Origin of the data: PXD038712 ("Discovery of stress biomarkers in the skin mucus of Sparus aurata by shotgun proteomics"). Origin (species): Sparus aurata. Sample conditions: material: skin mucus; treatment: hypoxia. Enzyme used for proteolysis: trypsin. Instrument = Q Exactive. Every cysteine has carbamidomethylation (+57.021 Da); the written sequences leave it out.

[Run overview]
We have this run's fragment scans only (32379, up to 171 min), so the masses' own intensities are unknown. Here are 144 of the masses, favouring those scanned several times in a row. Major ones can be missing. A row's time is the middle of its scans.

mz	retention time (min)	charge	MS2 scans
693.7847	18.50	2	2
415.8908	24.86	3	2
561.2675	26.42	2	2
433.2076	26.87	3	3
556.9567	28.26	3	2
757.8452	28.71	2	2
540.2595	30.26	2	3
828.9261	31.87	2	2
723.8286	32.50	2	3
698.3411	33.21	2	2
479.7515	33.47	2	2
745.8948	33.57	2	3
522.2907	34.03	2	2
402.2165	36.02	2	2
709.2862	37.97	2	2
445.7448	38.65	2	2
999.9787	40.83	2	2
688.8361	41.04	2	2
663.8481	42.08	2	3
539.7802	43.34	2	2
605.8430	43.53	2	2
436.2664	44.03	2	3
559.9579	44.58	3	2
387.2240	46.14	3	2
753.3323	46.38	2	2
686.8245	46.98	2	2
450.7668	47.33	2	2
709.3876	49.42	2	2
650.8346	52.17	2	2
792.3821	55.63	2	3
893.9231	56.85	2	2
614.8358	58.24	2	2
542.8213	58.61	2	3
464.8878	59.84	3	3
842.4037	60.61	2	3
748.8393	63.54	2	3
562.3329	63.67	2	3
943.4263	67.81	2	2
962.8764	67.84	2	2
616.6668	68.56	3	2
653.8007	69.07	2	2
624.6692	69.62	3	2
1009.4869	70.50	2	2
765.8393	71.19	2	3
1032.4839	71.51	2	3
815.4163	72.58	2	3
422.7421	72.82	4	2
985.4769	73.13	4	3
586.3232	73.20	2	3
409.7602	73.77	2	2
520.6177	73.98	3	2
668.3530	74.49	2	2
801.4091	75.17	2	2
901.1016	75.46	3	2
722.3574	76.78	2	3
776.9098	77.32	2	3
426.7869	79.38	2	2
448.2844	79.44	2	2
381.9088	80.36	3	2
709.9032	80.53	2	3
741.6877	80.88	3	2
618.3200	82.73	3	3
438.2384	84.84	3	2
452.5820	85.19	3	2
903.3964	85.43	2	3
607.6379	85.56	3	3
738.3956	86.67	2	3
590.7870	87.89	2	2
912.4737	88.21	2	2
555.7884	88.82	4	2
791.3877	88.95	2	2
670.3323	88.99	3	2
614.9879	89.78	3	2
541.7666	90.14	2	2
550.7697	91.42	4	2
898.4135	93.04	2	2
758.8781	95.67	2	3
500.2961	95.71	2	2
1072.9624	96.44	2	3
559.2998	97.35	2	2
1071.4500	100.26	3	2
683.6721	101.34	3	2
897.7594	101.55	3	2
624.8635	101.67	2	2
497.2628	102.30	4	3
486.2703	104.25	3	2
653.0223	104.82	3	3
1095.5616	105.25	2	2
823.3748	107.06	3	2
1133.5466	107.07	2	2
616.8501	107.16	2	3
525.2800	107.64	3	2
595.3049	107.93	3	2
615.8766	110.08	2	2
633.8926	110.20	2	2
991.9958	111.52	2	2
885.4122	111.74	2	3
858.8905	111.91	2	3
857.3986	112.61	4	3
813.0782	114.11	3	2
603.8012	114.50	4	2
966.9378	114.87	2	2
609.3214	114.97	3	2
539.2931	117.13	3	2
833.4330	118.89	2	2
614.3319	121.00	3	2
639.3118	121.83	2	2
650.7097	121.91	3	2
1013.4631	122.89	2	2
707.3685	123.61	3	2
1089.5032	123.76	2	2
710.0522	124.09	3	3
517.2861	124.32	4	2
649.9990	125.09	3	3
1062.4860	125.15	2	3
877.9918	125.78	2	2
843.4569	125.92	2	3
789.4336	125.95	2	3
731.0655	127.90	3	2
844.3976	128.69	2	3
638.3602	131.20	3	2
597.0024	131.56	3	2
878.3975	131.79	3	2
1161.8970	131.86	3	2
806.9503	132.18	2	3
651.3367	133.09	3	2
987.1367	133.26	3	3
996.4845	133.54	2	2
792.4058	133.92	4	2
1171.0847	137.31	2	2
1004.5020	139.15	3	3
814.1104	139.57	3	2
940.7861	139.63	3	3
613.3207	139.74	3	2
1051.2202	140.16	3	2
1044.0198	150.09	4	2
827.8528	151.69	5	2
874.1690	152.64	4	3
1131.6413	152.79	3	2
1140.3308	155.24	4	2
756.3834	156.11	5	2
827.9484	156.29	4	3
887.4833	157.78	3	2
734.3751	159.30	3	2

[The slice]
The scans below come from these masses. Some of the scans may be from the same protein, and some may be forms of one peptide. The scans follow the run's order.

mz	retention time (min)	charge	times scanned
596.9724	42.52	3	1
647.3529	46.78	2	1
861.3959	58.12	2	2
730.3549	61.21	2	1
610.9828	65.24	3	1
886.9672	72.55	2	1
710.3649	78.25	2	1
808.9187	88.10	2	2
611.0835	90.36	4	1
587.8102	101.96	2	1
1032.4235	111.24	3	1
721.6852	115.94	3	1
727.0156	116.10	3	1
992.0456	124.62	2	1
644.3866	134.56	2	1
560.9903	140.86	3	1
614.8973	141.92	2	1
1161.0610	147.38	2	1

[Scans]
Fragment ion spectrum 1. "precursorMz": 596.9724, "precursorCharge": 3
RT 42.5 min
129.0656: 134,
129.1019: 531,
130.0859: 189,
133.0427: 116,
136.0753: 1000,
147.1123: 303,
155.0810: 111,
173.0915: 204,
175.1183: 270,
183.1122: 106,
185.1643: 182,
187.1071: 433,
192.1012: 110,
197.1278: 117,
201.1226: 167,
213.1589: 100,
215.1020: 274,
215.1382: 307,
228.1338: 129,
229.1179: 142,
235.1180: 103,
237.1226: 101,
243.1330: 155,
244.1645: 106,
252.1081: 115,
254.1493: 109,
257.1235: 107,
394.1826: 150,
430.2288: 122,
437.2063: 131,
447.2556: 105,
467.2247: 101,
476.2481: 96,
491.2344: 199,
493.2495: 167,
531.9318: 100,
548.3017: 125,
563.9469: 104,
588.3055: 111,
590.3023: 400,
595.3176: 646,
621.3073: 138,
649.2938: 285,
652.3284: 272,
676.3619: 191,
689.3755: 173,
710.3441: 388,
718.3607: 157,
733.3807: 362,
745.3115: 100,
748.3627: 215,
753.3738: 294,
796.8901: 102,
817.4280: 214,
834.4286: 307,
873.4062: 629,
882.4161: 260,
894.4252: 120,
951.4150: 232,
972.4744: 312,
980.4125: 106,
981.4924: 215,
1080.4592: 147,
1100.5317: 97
Best candidate: VPHNAAVQVYDYREK
Assignment confidence: very high, 99%
Also possible: none in contention
Protein: Major vault protein (MVP, A0A671WGR6)
Ion assignments:
- 147.1123: y1
- 595.3176: y4
- 710.3441: y5
- 873.4062: y6
- 437.2063: y6^2
- 972.4744: y7
- 1100.5317: y8
- 796.8901: y13^2
- 563.9469: y14^3
- 197.1278: b2
- 590.3023: b6
- 689.3755: b7
- 817.4280: b8
- 129.1019: y1-H2O
- 130.0859: y1-NH3
- 257.1235: int(NAA)
- 394.1826: int(HNAA)
- 491.2344: int(PHNAA)
- 136.0753: Imm-Y

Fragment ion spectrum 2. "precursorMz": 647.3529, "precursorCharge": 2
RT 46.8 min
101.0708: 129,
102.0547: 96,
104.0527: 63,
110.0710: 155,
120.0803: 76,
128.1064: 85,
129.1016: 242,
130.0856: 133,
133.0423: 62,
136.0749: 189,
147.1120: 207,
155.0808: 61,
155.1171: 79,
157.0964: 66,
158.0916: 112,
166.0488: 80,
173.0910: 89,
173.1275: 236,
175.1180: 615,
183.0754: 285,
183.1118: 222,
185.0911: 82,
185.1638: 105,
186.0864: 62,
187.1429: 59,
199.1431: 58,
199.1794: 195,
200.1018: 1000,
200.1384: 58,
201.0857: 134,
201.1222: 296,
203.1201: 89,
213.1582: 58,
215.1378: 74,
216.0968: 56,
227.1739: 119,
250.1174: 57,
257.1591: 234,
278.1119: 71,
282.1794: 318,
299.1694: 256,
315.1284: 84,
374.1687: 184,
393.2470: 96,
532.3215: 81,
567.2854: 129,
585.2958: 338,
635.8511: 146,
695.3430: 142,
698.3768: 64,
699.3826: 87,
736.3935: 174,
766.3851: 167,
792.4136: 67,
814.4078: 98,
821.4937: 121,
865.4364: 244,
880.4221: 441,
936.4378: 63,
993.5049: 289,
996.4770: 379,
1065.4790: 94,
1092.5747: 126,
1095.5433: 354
Best candidate: VTVLNAQYQTR as its M+1 isotope
Assignment confidence: very high, 99%
Also possible: none in contention
Protein: Dynamin-1-like protein (si:dkey-32e23.4, A0A671V925)
Ion assignments:
- 175.1180: y1
- 567.2854: y4
- 695.3430: y5
- 766.3851: y6
- 880.4221: y7
- 993.5049: y8
- 1092.5747: y9
- 201.1222: b2
- 158.0916: y1-NH3
- 183.1118: b2-H2O
- 282.1794: b3-H2O
- 173.1275: a2
- 299.1694: int(LNA)
- 101.0708: Imm-Q
- 136.0749: Imm-Y

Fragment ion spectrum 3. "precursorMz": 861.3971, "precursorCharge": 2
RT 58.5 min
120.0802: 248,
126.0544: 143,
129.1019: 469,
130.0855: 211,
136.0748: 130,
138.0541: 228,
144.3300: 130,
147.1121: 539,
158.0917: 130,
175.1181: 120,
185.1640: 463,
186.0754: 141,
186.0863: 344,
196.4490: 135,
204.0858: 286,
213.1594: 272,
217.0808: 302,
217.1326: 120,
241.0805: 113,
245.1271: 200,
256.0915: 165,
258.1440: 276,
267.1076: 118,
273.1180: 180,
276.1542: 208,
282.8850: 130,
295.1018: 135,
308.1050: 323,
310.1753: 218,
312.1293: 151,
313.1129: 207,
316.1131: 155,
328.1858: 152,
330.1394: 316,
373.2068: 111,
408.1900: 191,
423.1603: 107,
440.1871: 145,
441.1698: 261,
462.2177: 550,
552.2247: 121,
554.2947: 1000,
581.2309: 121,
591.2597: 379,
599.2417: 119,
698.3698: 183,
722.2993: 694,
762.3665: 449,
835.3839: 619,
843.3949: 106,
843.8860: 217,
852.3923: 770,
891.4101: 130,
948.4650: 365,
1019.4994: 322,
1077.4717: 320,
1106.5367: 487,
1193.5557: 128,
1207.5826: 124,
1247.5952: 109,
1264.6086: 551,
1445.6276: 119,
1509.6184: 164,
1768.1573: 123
Best candidate: QGSGQGTSALLMEGEEK
Assignment confidence: high, 90%
Also possible: none in contention
Protein: Ubiquitin protein ligase E3 component n-recognin 4 (UBR4, A0A671TLH6)
Ion assignments:
- 147.1121: y1
- 276.1542: y2
- 462.2177: y4
- 591.2597: y5
- 722.2993: y6
- 835.3839: y7
- 948.4650: y8
- 1019.4994: y9
- 1106.5367: y10
- 1207.5826: y11
- 1264.6086: y12
- 186.0863: b2
- 273.1180: b3
- 330.1394: b4
- 129.1019: y1-H2O
- 130.0855: y1-NH3
- 258.1440: y2-H2O
- 256.0915: b3-NH3
- 312.1293: b4-H2O
- 313.1129: b4-NH3
- 440.1871: b5-H2O
- 441.1698: b5-NH3
- 599.2417: b7-NH3
- 158.0917: a2
- 852.3923: precursor-H2O^2
- 316.1131: int(EGE)
- 373.2068: int(TSAL)

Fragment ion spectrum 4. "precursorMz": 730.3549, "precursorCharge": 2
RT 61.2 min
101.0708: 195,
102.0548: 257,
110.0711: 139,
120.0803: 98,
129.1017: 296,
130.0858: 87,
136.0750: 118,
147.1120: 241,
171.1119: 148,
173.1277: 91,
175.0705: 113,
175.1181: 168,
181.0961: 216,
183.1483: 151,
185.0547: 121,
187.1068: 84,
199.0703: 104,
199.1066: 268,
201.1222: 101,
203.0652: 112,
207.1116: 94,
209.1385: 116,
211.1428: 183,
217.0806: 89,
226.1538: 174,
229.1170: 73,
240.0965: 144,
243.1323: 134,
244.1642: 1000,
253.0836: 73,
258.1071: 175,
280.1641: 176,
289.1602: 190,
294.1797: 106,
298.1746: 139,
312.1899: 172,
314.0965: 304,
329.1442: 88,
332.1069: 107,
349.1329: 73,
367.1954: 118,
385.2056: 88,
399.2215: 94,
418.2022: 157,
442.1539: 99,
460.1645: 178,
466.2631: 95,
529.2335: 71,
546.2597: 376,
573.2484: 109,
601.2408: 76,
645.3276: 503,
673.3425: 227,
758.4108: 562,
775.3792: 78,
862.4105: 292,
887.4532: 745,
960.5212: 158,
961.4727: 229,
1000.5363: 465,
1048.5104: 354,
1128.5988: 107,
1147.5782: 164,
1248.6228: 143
Best candidate: DSEQLEIVQENR
Assignment confidence: very high, 99%
Also possible: none in contention
Protein: Ubiquitin protein ligase E3 component n-recognin 4 (UBR4, A0A671TLH6)
Ion assignments:
- 175.1181: y1
- 289.1602: y2
- 418.2022: y3
- 546.2597: y4
- 645.3276: y5
- 758.4108: y6
- 887.4532: y7
- 1000.5363: y8
- 1128.5988: y9
- 203.0652: b2
- 332.1069: b3
- 460.1645: b4
- 573.2484: b5
- 529.2335: y4-NH3
- 185.0547: b2-H2O
- 314.0965: b3-H2O
- 442.1539: b4-H2O
- 175.0705: a2
- 101.0708: Imm-Q
- 102.0548: Imm-E
Probably mixed in: IPTVSVSSEESVPK/2 at m/z 729.89, with y1 147.1120, b2 211.1428, y2 244.1642, b3 312.1899, y7 775.3792, y8 862.4105, y9 961.4727, y10 1048.5104, y11 1147.5782, y12 1248.6228

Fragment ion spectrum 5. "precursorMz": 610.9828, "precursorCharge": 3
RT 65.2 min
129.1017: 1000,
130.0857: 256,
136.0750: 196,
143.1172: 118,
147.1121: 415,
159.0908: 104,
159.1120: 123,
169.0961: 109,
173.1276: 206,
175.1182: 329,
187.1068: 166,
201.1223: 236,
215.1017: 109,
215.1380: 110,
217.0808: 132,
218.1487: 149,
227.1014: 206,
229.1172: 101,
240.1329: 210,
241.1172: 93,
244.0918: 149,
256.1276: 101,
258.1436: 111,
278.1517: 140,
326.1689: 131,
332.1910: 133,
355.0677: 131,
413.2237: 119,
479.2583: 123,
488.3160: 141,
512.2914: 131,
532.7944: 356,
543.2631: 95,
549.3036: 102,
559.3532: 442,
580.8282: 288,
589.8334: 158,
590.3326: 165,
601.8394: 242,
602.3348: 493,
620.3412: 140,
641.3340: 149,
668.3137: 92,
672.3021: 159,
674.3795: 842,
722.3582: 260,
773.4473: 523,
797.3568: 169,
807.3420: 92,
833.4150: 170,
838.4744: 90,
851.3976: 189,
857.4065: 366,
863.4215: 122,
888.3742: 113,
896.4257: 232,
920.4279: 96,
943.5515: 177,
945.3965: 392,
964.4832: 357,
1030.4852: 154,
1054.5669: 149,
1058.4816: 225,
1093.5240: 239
Best candidate: GGSRGQESEGLVDASIIR
Assignment confidence: very high, 99%
Also possible: none in contention
Protein: Major vault protein (MVP, A0A671WGR6)
Ion assignments:
- 175.1182: y1
- 488.3160: y4
- 559.3532: y5
- 674.3795: y6
- 773.4473: y7
- 943.5515: y9
- 543.2631: b6
- 672.3021: b7
- 888.3742: b9
- 945.3965: b10
- 1058.4816: b11
- 1030.4852: a11

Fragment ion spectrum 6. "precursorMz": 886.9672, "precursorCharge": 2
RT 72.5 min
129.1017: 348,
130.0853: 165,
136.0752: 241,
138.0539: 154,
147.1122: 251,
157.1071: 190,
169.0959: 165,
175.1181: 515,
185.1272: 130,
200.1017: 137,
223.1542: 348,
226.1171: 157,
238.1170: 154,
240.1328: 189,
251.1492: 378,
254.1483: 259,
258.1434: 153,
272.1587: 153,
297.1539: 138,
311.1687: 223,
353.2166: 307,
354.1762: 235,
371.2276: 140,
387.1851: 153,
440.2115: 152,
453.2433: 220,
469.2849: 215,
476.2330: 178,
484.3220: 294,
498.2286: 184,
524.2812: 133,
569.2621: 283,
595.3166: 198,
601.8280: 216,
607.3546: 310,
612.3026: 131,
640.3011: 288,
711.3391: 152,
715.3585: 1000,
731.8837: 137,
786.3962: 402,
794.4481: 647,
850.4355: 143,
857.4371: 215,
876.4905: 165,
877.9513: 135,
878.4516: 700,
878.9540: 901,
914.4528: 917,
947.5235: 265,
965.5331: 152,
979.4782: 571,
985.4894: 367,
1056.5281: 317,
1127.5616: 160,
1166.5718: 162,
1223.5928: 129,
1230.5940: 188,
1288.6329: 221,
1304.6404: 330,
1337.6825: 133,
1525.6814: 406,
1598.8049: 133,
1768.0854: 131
Best candidate: RQAIPLDENEGIYVR
Assignment confidence: high, 90%
Also possible: none in contention
Protein: Major vault protein (MVP, A0A671WGR6)
Ion assignments:
- 175.1181: y1
- 607.3546: y5
- 850.4355: y7
- 979.4782: y8
- 1304.6404: y11
- 469.2849: b4
- 794.4481: b7
- 1166.5718: b10
- 1223.5928: b11
- 612.3026: b11^2
- 1598.8049: b14
- 157.1071: y1-H2O
- 453.2433: b8-H2O^2
- 877.9513: precursor-H2O^2
- 878.4516: precursor-NH3^2
- 136.0752: Imm-Y
- 878.9540: precursor-NH3^2+i

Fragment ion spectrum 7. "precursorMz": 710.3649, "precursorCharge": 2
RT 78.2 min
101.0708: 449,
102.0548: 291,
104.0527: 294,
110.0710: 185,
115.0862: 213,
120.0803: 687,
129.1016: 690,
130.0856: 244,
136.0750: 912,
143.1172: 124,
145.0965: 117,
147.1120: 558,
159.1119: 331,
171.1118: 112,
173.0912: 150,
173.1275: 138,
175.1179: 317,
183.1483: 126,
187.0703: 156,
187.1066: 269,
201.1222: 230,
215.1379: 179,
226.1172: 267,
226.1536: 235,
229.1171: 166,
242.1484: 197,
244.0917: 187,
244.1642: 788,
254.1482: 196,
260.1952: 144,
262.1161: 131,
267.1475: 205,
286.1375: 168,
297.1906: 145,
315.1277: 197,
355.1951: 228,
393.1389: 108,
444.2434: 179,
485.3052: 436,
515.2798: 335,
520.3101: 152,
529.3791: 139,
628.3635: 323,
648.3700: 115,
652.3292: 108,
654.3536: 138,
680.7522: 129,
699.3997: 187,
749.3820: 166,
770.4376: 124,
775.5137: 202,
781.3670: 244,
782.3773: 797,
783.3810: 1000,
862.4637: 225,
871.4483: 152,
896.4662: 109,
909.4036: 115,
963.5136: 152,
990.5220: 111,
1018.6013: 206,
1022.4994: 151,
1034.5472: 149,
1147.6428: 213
Best candidate: ADQAATLVEMTAAK
Assignment confidence: high, 90%
Also possible: none in contention
Protein: Ubiquitin protein ligase E3 component n-recognin 4 (UBR4, A0A671TLH6)
Ion assignments:
- 147.1120: y1
- 749.3820: y7
- 862.4637: y8
- 963.5136: y9
- 1034.5472: y10
- 187.0703: b2
- 315.1277: b3
- 129.1016: y1-H2O
- 130.0856: y1-NH3
- 201.1222: y2-NH3
- 101.0708: Imm-Q
- 102.0548: Imm-E
- 104.0527: Imm-M

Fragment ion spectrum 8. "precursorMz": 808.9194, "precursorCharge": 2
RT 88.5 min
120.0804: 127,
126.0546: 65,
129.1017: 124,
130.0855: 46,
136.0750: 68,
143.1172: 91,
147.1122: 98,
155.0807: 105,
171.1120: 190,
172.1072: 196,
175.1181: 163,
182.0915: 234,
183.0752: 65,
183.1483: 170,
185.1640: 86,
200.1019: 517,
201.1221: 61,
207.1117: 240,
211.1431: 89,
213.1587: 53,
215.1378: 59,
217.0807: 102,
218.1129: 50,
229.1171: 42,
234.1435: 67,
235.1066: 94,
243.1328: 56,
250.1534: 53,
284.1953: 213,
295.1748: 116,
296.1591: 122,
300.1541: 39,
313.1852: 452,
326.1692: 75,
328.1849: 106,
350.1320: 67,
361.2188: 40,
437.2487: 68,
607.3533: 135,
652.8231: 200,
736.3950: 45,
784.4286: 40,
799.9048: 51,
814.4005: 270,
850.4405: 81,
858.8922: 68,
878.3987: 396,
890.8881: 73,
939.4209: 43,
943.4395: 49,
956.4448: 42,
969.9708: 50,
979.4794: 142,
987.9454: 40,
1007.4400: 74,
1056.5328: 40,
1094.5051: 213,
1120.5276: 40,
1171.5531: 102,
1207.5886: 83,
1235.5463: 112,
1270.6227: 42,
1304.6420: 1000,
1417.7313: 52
Relative to scan 6, the neutral mass is about 156.10 Da lighter. Recurring here: that scan's y1, y5, y7, y8 and y11. Shifted by that mass: scan 6's b4 to 313.1852 (b3 here).
Best candidate: QAIPLDENEGIYVR
Assignment confidence: very high, 99%
Also possible: none in contention
Protein: Major vault protein (MVP, A0A671WGR6)
Ion assignments:
- 175.1181: y1
- 437.2487: y3
- 607.3533: y5
- 736.3950: y6
- 850.4405: y7
- 979.4794: y8
- 1094.5051: y9
- 1207.5886: y10
- 1304.6420: y11
- 652.8231: y11^2
- 1417.7313: y12
- 200.1019: b2
- 313.1852: b3
- 182.0915: b2-H2O
- 183.0752: b2-NH3
- 295.1748: b3-H2O
- 296.1591: b3-NH3
- 172.1072: a2
- 799.9048: precursor-H2O^2
- 143.1172: int(GI-CO)
- 171.1120: int(GI)
- 183.1483: int(IP-CO)
- 201.1221: int(LD-CO)
- 211.1431: int(IP)
- 229.1171: int(LD)
- 300.1541: int(EGI)
- 326.1692: int(PLD)
- 136.0750: Imm-Y

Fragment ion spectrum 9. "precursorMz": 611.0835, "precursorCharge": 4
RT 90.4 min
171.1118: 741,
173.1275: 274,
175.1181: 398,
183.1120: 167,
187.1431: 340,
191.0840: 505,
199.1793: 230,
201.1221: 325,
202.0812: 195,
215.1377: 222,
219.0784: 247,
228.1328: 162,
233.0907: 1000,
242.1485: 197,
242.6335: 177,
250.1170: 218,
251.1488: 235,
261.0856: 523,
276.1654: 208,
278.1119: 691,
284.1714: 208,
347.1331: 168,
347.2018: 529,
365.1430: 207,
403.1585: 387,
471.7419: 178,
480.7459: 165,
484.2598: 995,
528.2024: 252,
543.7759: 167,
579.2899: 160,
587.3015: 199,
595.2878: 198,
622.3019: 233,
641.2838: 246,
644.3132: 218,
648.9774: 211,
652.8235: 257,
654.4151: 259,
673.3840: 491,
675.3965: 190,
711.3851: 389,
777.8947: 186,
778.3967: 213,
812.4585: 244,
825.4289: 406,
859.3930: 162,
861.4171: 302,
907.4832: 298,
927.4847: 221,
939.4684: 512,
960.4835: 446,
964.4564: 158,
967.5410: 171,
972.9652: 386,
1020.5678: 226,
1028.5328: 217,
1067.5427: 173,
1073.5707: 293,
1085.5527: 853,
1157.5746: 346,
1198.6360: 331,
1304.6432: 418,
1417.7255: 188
Best candidate: GLATQHPPTQVLIGTDSITNLHK
Assignment confidence: high, 90%
Also possible: none in contention
Protein: Ubiquitin protein ligase E3 component n-recognin 4 (UBR4, A0A671TLH6)
Ion assignments:
- 284.1714: y2
- 812.4585: y7
- 927.4847: y8
- 1028.5328: y9
- 1085.5527: y10
- 1198.6360: y11
- 171.1118: b2
- 242.1485: b3
- 1067.5427: y10-H2O
Probably mixed in: YNSMSDSTHLFAFNNVQHATR/4 at m/z 610.78, with y1 175.1181, y2 276.1654, b2 278.1119, y3 347.2018, b3 365.1430, y4 484.2598, y6 711.3851, y7 825.4289, y8 939.4684, y10 1157.5746, y11 1304.6432, y12 1417.7255

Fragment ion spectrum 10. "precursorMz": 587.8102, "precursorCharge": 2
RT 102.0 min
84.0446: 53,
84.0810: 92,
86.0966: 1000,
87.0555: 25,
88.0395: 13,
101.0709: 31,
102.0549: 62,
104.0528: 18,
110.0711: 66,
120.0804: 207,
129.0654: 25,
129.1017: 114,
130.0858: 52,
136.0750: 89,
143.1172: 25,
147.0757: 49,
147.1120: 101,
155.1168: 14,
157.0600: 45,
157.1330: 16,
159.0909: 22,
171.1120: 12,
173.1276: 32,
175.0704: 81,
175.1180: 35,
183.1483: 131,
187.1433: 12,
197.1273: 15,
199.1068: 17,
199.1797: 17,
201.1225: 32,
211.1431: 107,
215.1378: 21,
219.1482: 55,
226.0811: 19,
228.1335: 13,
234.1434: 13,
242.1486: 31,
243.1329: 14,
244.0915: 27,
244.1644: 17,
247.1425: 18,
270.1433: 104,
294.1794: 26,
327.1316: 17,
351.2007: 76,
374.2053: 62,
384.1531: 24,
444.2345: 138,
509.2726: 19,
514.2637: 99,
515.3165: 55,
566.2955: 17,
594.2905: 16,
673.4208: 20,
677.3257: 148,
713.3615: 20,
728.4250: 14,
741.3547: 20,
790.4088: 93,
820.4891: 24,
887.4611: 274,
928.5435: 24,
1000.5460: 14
Best candidate: SSLPLYYGFK
Assignment confidence: very high, 99%
Also possible: none in contention
Protein: Ubiquitin protein ligase E3 component n-recognin 4 (UBR4, A0A671TLH6)
Ion assignments:
- 147.1120: y1
- 294.1794: y2
- 351.2007: y3
- 514.2637: y4
- 677.3257: y5
- 790.4088: y6
- 887.4611: y7
- 444.2345: y7^2
- 1000.5460: y8
- 175.0704: b2
- 129.1017: y1-H2O
- 130.0858: y1-NH3
- 157.0600: b2-H2O
- 270.1433: b3-H2O
- 147.0757: a2
- 173.1276: int(SL-CO)
- 183.1483: int(LP-CO)
- 201.1225: int(SL)
- 211.1431: int(LP)
- 327.1316: int(YY)
- 374.2053: int(PLY)
- 384.1531: int(YYG)
- 594.2905: int(PLYYG)
- 741.3547: int(PLYYGF)
- 84.0810: Imm-K-NH3
- 86.0966: Imm-L/I
- 120.0804: Imm-F
- 136.0750: Imm-Y

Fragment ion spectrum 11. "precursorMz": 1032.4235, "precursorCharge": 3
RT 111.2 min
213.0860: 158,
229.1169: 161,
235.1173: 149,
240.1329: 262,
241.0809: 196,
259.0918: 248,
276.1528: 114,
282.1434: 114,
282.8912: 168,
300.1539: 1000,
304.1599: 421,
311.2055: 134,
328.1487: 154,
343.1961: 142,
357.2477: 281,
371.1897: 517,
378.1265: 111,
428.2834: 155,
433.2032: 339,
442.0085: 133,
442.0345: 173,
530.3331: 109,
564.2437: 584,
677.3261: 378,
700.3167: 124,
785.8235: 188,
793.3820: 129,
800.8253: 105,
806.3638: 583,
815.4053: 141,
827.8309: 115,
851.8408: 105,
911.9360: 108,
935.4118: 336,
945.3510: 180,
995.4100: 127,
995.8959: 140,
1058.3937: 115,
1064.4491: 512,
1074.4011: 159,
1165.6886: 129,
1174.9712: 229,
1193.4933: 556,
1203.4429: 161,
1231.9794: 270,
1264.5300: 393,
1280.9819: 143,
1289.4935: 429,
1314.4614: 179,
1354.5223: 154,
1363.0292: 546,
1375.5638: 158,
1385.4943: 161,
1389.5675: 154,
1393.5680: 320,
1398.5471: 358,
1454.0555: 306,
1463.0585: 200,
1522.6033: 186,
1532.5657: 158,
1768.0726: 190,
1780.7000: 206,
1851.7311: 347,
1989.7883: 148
Best candidate: AVEAFN[+0.9840]DTEEHAEEEEAEEEELMEER
Assignment confidence: high, 95%
Also possible: none in contention
Protein: Major vault protein (MVP, A0A671WGR6)
Ion assignments:
- 304.1599: y2
- 433.2032: y3
- 564.2437: y4
- 677.3261: y5
- 806.3638: y6
- 935.4118: y7
- 1064.4491: y8
- 1193.4933: y9
- 1264.5300: y10
- 1393.5680: y11
- 1522.6033: y12
- 1780.7000: y14
- 1851.7311: y15
- 1231.9794: y20^2
- 1289.4935: y21^2
- 1363.0292: y22^2
- 1398.5471: y23^2
- 1463.0585: y24^2
- 300.1539: b3
- 371.1897: b4
- 851.8408: b15^2
- 1375.5638: y11-H2O
- 1280.9819: y21-NH3^2
- 1354.5223: y22-NH3^2
- 1454.0555: y24-H2O^2
- 282.1434: b3-H2O
- 343.1961: a4
- 229.1169: int(VE)
- 241.0809: int(EE-H2O)
- 259.0918: int(EE)
- 378.1265: int(FN[+0.9840]D)

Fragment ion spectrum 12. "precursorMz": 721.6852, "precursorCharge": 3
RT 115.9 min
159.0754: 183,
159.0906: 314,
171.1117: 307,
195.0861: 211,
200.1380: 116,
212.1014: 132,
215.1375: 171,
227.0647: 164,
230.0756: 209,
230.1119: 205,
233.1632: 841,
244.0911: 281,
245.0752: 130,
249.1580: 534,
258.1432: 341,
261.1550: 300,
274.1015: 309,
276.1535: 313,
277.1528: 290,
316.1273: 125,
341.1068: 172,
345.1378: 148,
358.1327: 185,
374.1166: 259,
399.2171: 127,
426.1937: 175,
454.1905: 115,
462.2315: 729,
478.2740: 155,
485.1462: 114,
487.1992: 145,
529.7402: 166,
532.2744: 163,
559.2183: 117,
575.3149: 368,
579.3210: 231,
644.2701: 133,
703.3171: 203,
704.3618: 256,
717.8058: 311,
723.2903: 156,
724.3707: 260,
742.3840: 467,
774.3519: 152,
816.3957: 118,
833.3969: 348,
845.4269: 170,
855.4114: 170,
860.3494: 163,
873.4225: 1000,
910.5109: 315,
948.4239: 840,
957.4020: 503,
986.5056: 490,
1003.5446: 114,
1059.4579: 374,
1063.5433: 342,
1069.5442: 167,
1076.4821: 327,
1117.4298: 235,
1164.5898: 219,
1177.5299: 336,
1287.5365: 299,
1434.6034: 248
Best candidate: AVIGHTYMLTQDEELWEK
Assignment confidence: very high, 99%
Also possible: none in contention
Protein: Major vault protein (MVP, A0A671WGR6)
Ion assignments:
- 276.1535: y2
- 462.2315: y3
- 575.3149: y4
- 704.3618: y5
- 833.3969: y6
- 948.4239: y7
- 1076.4821: y8
- 1177.5299: y9
- 171.1117: b2
- 478.2740: b5
- 579.3210: b6
- 742.3840: b7
- 873.4225: b8
- 986.5056: b9
- 258.1432: y2-H2O
- 1059.4579: y8-NH3
- 529.7402: y8-H2O^2
- 724.3707: b7-H2O
- 855.4114: b8-H2O
- 1069.5442: b10-H2O
- 845.4269: a8
- 195.0861: int(GH)
- 212.1014: int(TQ-H2O)
- 215.1375: int(LT)
- 227.0647: int(DE-H2O)
- 230.1119: int(TQ)
- 244.0911: int(QD)
- 245.0752: int(DE)
- 316.1273: int(WE)
- 345.1378: int(TQD)
- 374.1166: int(DEE)
- 487.1992: int(DEEL)
- 159.0906: Imm-W
Probably mixed in: FIQDNIFGICPHMTDDNK/3 at m/z 722.33, with y2 261.1550, y6 723.2903, y7 860.3494, y8 957.4020, y9 1117.4298, y11 1287.5365, y12 1434.6034

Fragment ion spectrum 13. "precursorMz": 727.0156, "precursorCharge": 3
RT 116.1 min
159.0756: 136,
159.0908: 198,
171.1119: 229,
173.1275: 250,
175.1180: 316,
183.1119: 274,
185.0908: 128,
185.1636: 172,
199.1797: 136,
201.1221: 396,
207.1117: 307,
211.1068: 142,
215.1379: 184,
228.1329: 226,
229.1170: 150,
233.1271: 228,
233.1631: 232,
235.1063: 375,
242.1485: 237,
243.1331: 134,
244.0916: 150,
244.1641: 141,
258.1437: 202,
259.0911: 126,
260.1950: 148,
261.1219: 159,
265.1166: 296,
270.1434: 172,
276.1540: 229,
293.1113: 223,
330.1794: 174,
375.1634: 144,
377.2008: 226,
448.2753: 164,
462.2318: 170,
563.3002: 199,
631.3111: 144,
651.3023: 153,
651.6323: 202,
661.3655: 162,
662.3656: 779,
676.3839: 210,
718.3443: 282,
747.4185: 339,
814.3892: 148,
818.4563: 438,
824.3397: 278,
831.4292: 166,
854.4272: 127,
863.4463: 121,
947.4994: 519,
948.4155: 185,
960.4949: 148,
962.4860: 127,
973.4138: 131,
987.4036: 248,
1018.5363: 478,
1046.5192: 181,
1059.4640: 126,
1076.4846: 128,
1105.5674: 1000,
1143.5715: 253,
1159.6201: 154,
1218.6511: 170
Against scan 12, the neutral mass is about 15.99 Da heavier. The peaks in common include scan 12's b2, y2, y3 and y8.
Best candidate: AVIGHTYM[+15.9949]LTQDEELWEK
Assignment confidence: high, 90%
Also possible: none in contention
Protein: Major vault protein (MVP, A0A671WGR6)
Ion assignments:
- 276.1540: y2
- 462.2318: y3
- 1076.4846: y8
- 171.1119: b2
- 258.1437: y2-H2O
- 1059.4640: y8-NH3
- 159.0908: Imm-W

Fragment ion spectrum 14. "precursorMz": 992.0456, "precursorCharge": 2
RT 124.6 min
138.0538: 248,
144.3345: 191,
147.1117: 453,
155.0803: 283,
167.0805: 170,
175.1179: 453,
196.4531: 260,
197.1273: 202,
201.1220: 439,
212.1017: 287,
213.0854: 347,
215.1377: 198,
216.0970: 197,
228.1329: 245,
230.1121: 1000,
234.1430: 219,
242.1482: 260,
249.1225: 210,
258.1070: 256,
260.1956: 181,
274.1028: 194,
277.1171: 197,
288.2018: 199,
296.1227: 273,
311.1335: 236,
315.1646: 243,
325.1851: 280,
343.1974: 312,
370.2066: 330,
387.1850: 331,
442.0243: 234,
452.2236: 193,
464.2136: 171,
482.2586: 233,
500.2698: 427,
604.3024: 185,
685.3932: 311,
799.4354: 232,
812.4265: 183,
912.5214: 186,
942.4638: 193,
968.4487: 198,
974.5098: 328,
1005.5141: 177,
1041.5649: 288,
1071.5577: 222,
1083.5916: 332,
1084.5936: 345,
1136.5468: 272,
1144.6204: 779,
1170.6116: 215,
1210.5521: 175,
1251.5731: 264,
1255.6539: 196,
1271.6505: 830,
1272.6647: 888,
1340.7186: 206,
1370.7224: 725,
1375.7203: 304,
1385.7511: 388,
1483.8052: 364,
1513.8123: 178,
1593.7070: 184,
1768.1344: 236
Best candidate: LTGDLIVTEELNPSQVVR
Assignment confidence: very high, 99%
Also possible: none in contention
Protein: Ubiquitin protein ligase E3 component n-recognin 4 (UBR4, A0A671TLH6)
Ion assignments:
- 175.1179: y1
- 685.3932: y6
- 799.4354: y7
- 912.5214: y8
- 1041.5649: y9
- 1170.6116: y10
- 1271.6505: y11
- 1370.7224: y12
- 1483.8052: y13
- 215.1377: b2
- 387.1850: b4
- 500.2698: b5
- 1071.5577: b10
- 197.1273: b2-H2O
- 482.2586: b5-H2O
- 274.1028: int(TGD)
- 315.1646: int(SQV)
- 325.1851: int(LNP)
- 1272.6647: y11+i

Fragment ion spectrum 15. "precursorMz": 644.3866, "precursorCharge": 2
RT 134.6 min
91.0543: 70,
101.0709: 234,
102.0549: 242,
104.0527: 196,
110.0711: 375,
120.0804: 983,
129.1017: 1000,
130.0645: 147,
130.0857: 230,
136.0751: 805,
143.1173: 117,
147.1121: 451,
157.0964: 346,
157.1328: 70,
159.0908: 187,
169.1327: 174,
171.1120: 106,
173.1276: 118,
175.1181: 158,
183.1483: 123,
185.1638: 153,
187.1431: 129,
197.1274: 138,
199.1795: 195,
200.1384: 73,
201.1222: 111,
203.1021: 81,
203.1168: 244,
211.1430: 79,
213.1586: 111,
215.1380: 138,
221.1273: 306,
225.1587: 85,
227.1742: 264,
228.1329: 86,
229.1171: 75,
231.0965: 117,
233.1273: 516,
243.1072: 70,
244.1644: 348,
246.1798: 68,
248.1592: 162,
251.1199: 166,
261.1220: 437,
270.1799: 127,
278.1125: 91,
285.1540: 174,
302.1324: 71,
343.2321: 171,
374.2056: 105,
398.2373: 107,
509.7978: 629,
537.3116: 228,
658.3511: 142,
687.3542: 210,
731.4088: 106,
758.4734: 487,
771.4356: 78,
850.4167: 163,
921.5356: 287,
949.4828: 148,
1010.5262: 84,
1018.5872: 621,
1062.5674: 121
Best candidate: GVLPYIGNLITK
Assignment confidence: very high, 99%
Also possible: none in contention
Protein: Ubiquitin protein ligase E3 component n-recognin 4 (UBR4, A0A671TLH6)
Ion assignments:
- 147.1121: y1
- 248.1592: y2
- 758.4734: y7
- 921.5356: y8
- 1018.5872: y9
- 509.7978: y9^2
- 157.0964: b2
- 270.1799: b3
- 130.0857: y1-NH3
- 343.2321: y3-H2O
- 129.1017: a2
- 285.1540: int(IGN)
- 374.2056: int(LPY)
- 398.2373: int(IGNL)
- 658.3511: int(PYIGNL)
- 136.0751: Imm-Y

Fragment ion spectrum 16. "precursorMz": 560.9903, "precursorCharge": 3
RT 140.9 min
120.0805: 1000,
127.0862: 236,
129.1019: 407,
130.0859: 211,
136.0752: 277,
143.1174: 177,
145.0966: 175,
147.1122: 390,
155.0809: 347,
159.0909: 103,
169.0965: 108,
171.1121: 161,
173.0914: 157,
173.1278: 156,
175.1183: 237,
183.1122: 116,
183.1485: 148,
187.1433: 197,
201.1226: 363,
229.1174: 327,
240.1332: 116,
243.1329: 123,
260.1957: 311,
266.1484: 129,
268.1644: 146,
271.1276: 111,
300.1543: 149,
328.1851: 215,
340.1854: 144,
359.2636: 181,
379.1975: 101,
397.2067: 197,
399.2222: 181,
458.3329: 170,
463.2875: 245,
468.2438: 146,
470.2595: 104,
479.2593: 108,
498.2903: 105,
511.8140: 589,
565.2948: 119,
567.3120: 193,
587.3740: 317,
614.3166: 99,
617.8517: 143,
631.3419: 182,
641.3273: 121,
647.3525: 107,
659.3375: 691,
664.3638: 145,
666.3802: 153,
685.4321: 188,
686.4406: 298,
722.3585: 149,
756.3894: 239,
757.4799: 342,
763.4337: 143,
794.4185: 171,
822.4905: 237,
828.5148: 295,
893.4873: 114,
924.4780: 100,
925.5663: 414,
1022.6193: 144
Best candidate: GPLEYVPPAAVEVVLK
Assignment confidence: very high, 99%
Also possible: none in contention
Protein: Major vault protein (MVP, A0A671WGR6)
Ion assignments:
- 147.1122: y1
- 260.1957: y2
- 359.2636: y3
- 458.3329: y4
- 587.3740: y5
- 686.4406: y6
- 757.4799: y7
- 828.5148: y8
- 925.5663: y9
- 463.2875: y9^2
- 1022.6193: y10
- 511.8140: y10^2
- 155.0809: b2
- 268.1644: b3
- 397.2067: b4
- 659.3375: b6
- 756.3894: b7
- 924.4780: b9
- 129.1019: y1-H2O
- 130.0859: y1-NH3
- 379.1975: b4-H2O
- 641.3273: b6-H2O
- 127.0862: a2
- 631.3419: a6
- 143.1174: int(AV-CO)
- 169.0965: int(PA)
- 171.1121: int(AV)
- 201.1226: int(VE-CO)
- 229.1174: int(VE)
- 240.1332: int(PAA)
- 243.1329: int(LE)
- 266.1484: int(PPA)
- 300.1543: int(AVE)
- 328.1851: int(VEV)
- 340.1854: int(PLE)
- 399.2222: int(AVEV)
- 468.2438: int(PAAVE)
- 565.2948: int(PPAAVE)
- 567.3120: int(PAAVEV)
- 136.0752: Imm-Y

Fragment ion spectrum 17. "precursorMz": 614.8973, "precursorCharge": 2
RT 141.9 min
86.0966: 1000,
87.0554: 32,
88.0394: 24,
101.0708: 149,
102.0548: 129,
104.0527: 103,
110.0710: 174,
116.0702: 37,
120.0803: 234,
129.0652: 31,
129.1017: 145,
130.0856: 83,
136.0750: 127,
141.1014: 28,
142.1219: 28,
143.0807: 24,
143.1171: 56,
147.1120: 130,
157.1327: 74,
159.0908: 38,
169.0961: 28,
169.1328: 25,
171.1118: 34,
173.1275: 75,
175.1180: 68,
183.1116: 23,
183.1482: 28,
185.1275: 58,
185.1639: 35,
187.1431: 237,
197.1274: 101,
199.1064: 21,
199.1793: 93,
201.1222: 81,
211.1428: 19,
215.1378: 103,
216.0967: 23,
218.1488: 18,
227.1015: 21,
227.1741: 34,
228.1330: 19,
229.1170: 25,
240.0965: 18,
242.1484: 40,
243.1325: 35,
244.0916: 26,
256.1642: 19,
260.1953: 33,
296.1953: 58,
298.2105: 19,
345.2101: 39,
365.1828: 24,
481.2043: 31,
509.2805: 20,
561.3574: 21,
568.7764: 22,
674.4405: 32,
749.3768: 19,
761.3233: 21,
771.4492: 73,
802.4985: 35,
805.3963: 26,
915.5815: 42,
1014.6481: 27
Best candidate: ITVLQLSTLLK
Assignment confidence: very high, 99%
Also possible: none in contention
Protein: Ubiquitin protein ligase E3 component n-recognin 4 (UBR4, A0A671TLH6)
Ion assignments:
- 147.1120: y1
- 260.1953: y2
- 561.3574: y5
- 674.4405: y6
- 802.4985: y7
- 915.5815: y8
- 1014.6481: y9
- 215.1378: b2
- 129.1017: y1-H2O
- 130.0856: y1-NH3
- 197.1274: b2-H2O
- 296.1953: b3-H2O
- 187.1431: a2
- 173.1275: int(TV-CO)
- 183.1116: int(TV-H2O)
- 199.1793: int(LL-CO)
- 201.1222: int(TV)
- 227.1741: int(LL)
- 242.1484: int(LQ)
- 86.0966: Imm-L/I
- 101.0708: Imm-Q

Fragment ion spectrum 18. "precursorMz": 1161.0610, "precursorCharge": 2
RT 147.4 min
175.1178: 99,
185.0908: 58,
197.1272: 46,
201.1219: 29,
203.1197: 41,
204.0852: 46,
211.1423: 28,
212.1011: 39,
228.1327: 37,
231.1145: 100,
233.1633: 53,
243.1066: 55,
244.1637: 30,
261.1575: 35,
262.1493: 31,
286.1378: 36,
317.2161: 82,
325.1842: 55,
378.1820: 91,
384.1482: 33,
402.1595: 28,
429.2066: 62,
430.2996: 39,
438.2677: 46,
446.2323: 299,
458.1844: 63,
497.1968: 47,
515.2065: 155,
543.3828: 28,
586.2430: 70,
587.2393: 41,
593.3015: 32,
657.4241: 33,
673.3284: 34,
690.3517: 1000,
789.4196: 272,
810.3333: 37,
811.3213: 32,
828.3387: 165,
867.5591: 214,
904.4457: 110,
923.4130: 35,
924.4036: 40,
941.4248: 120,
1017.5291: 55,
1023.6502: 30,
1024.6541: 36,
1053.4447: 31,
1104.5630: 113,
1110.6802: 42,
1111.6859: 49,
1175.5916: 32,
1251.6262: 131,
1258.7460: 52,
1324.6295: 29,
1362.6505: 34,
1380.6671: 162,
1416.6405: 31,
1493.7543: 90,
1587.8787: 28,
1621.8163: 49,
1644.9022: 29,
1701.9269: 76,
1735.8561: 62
Best candidate: [+42.0106]-AATDGGANQLEFSLDVPFPSSR
Assignment confidence: very high, 99%
Also possible: none in contention
Protein: L antigen family member 3 (lage3, A0A671VVH8)
Ion assignments:
- 175.1178: y1
- 262.1493: y2
- 446.2323: y4
- 593.3015: y5
- 690.3517: y6
- 789.4196: y7
- 904.4457: y8
- 1017.5291: y9
- 1104.5630: y10
- 1251.6262: y11
- 1380.6671: y12
- 1493.7543: y13
- 1621.8163: y14
- 1735.8561: y15
- 185.0908: b2
- 286.1378: b3
- 458.1844: b5
- 515.2065: b6
- 586.2430: b7
- 828.3387: b9
- 941.4248: b10
- 429.2066: y4-NH3
- 673.3284: y6-NH3
- 1362.6505: y12-H2O
- 497.1968: b6-H2O
- 810.3333: b9-H2O
- 811.3213: b9-NH3
- 923.4130: b10-H2O
- 924.4036: b10-NH3
- 1053.4447: b11-NH3
- 197.1272: int(VP)
- 201.1219: int(SL)
- 243.1066: int(NQ)
Probably mixed in: VMFLQGGGSGQFSGVPLNLIGLK/2 at m/z 1160.14, with b2 231.1145, y3 317.2161, b3 378.1820, y4 430.2996, y5 543.3828, y6 657.4241, y8 867.5591, y10 1023.6502, y11 1110.6802

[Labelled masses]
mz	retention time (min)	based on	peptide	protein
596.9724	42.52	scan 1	VPHNAAVQVYDYREK	MVP
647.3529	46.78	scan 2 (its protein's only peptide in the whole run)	VTVLNAQYQTR as its M+1 isotope	si:dkey-32e23.4 (rests on one peptide)
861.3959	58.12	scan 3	QGSGQGTSALLMEGEEK	UBR4
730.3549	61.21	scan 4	DSEQLEIVQENR	UBR4
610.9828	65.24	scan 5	GGSRGQESEGLVDASIIR	MVP
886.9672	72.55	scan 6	RQAIPLDENEGIYVR	MVP
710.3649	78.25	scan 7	ADQAATLVEMTAAK	UBR4
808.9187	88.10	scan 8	QAIPLDENEGIYVR	MVP
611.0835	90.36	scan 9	GLATQHPPTQVLIGTDSITNLHK	UBR4
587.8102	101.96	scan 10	SSLPLYYGFK	UBR4
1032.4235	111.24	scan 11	AVEAFN[+0.9840]DTEEHAEEEEAEEEELMEER	MVP
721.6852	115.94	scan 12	AVIGHTYMLTQDEELWEK	MVP
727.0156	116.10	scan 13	AVIGHTYM[+15.9949]LTQDEELWEK	MVP
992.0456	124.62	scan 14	LTGDLIVTEELNPSQVVR	UBR4
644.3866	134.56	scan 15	GVLPYIGNLITK	UBR4
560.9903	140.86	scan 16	GPLEYVPPAAVEVVLK	MVP
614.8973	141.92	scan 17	ITVLQLSTLLK	UBR4
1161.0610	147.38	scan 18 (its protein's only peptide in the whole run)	[+42.0106]-AATDGGANQLEFSLDVPFPSSR	lage3 (rests on one peptide)

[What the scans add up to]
- Scans 1, 5, 6, 8, 11, 12, 13 and 16: 7 peptides of Major vault protein (MVP, A0A671WGR6). These scans cover residues 5-22, 349-374, 395-425, 434-451 and 493-507 of its 882 residues.
- Scans 3, 4, 7, 9, 10, 14, 15 and 17: 8 peptides of Ubiquitin protein ligase E3 component n-recognin 4 (UBR4, A0A671TLH6). These scans cover residues 880-889, 1038-1051, 1265-1282, 1444-1455, 1578-1594, 1887-1897, 4147-4158 and 4638-4660 of its 5093 residues.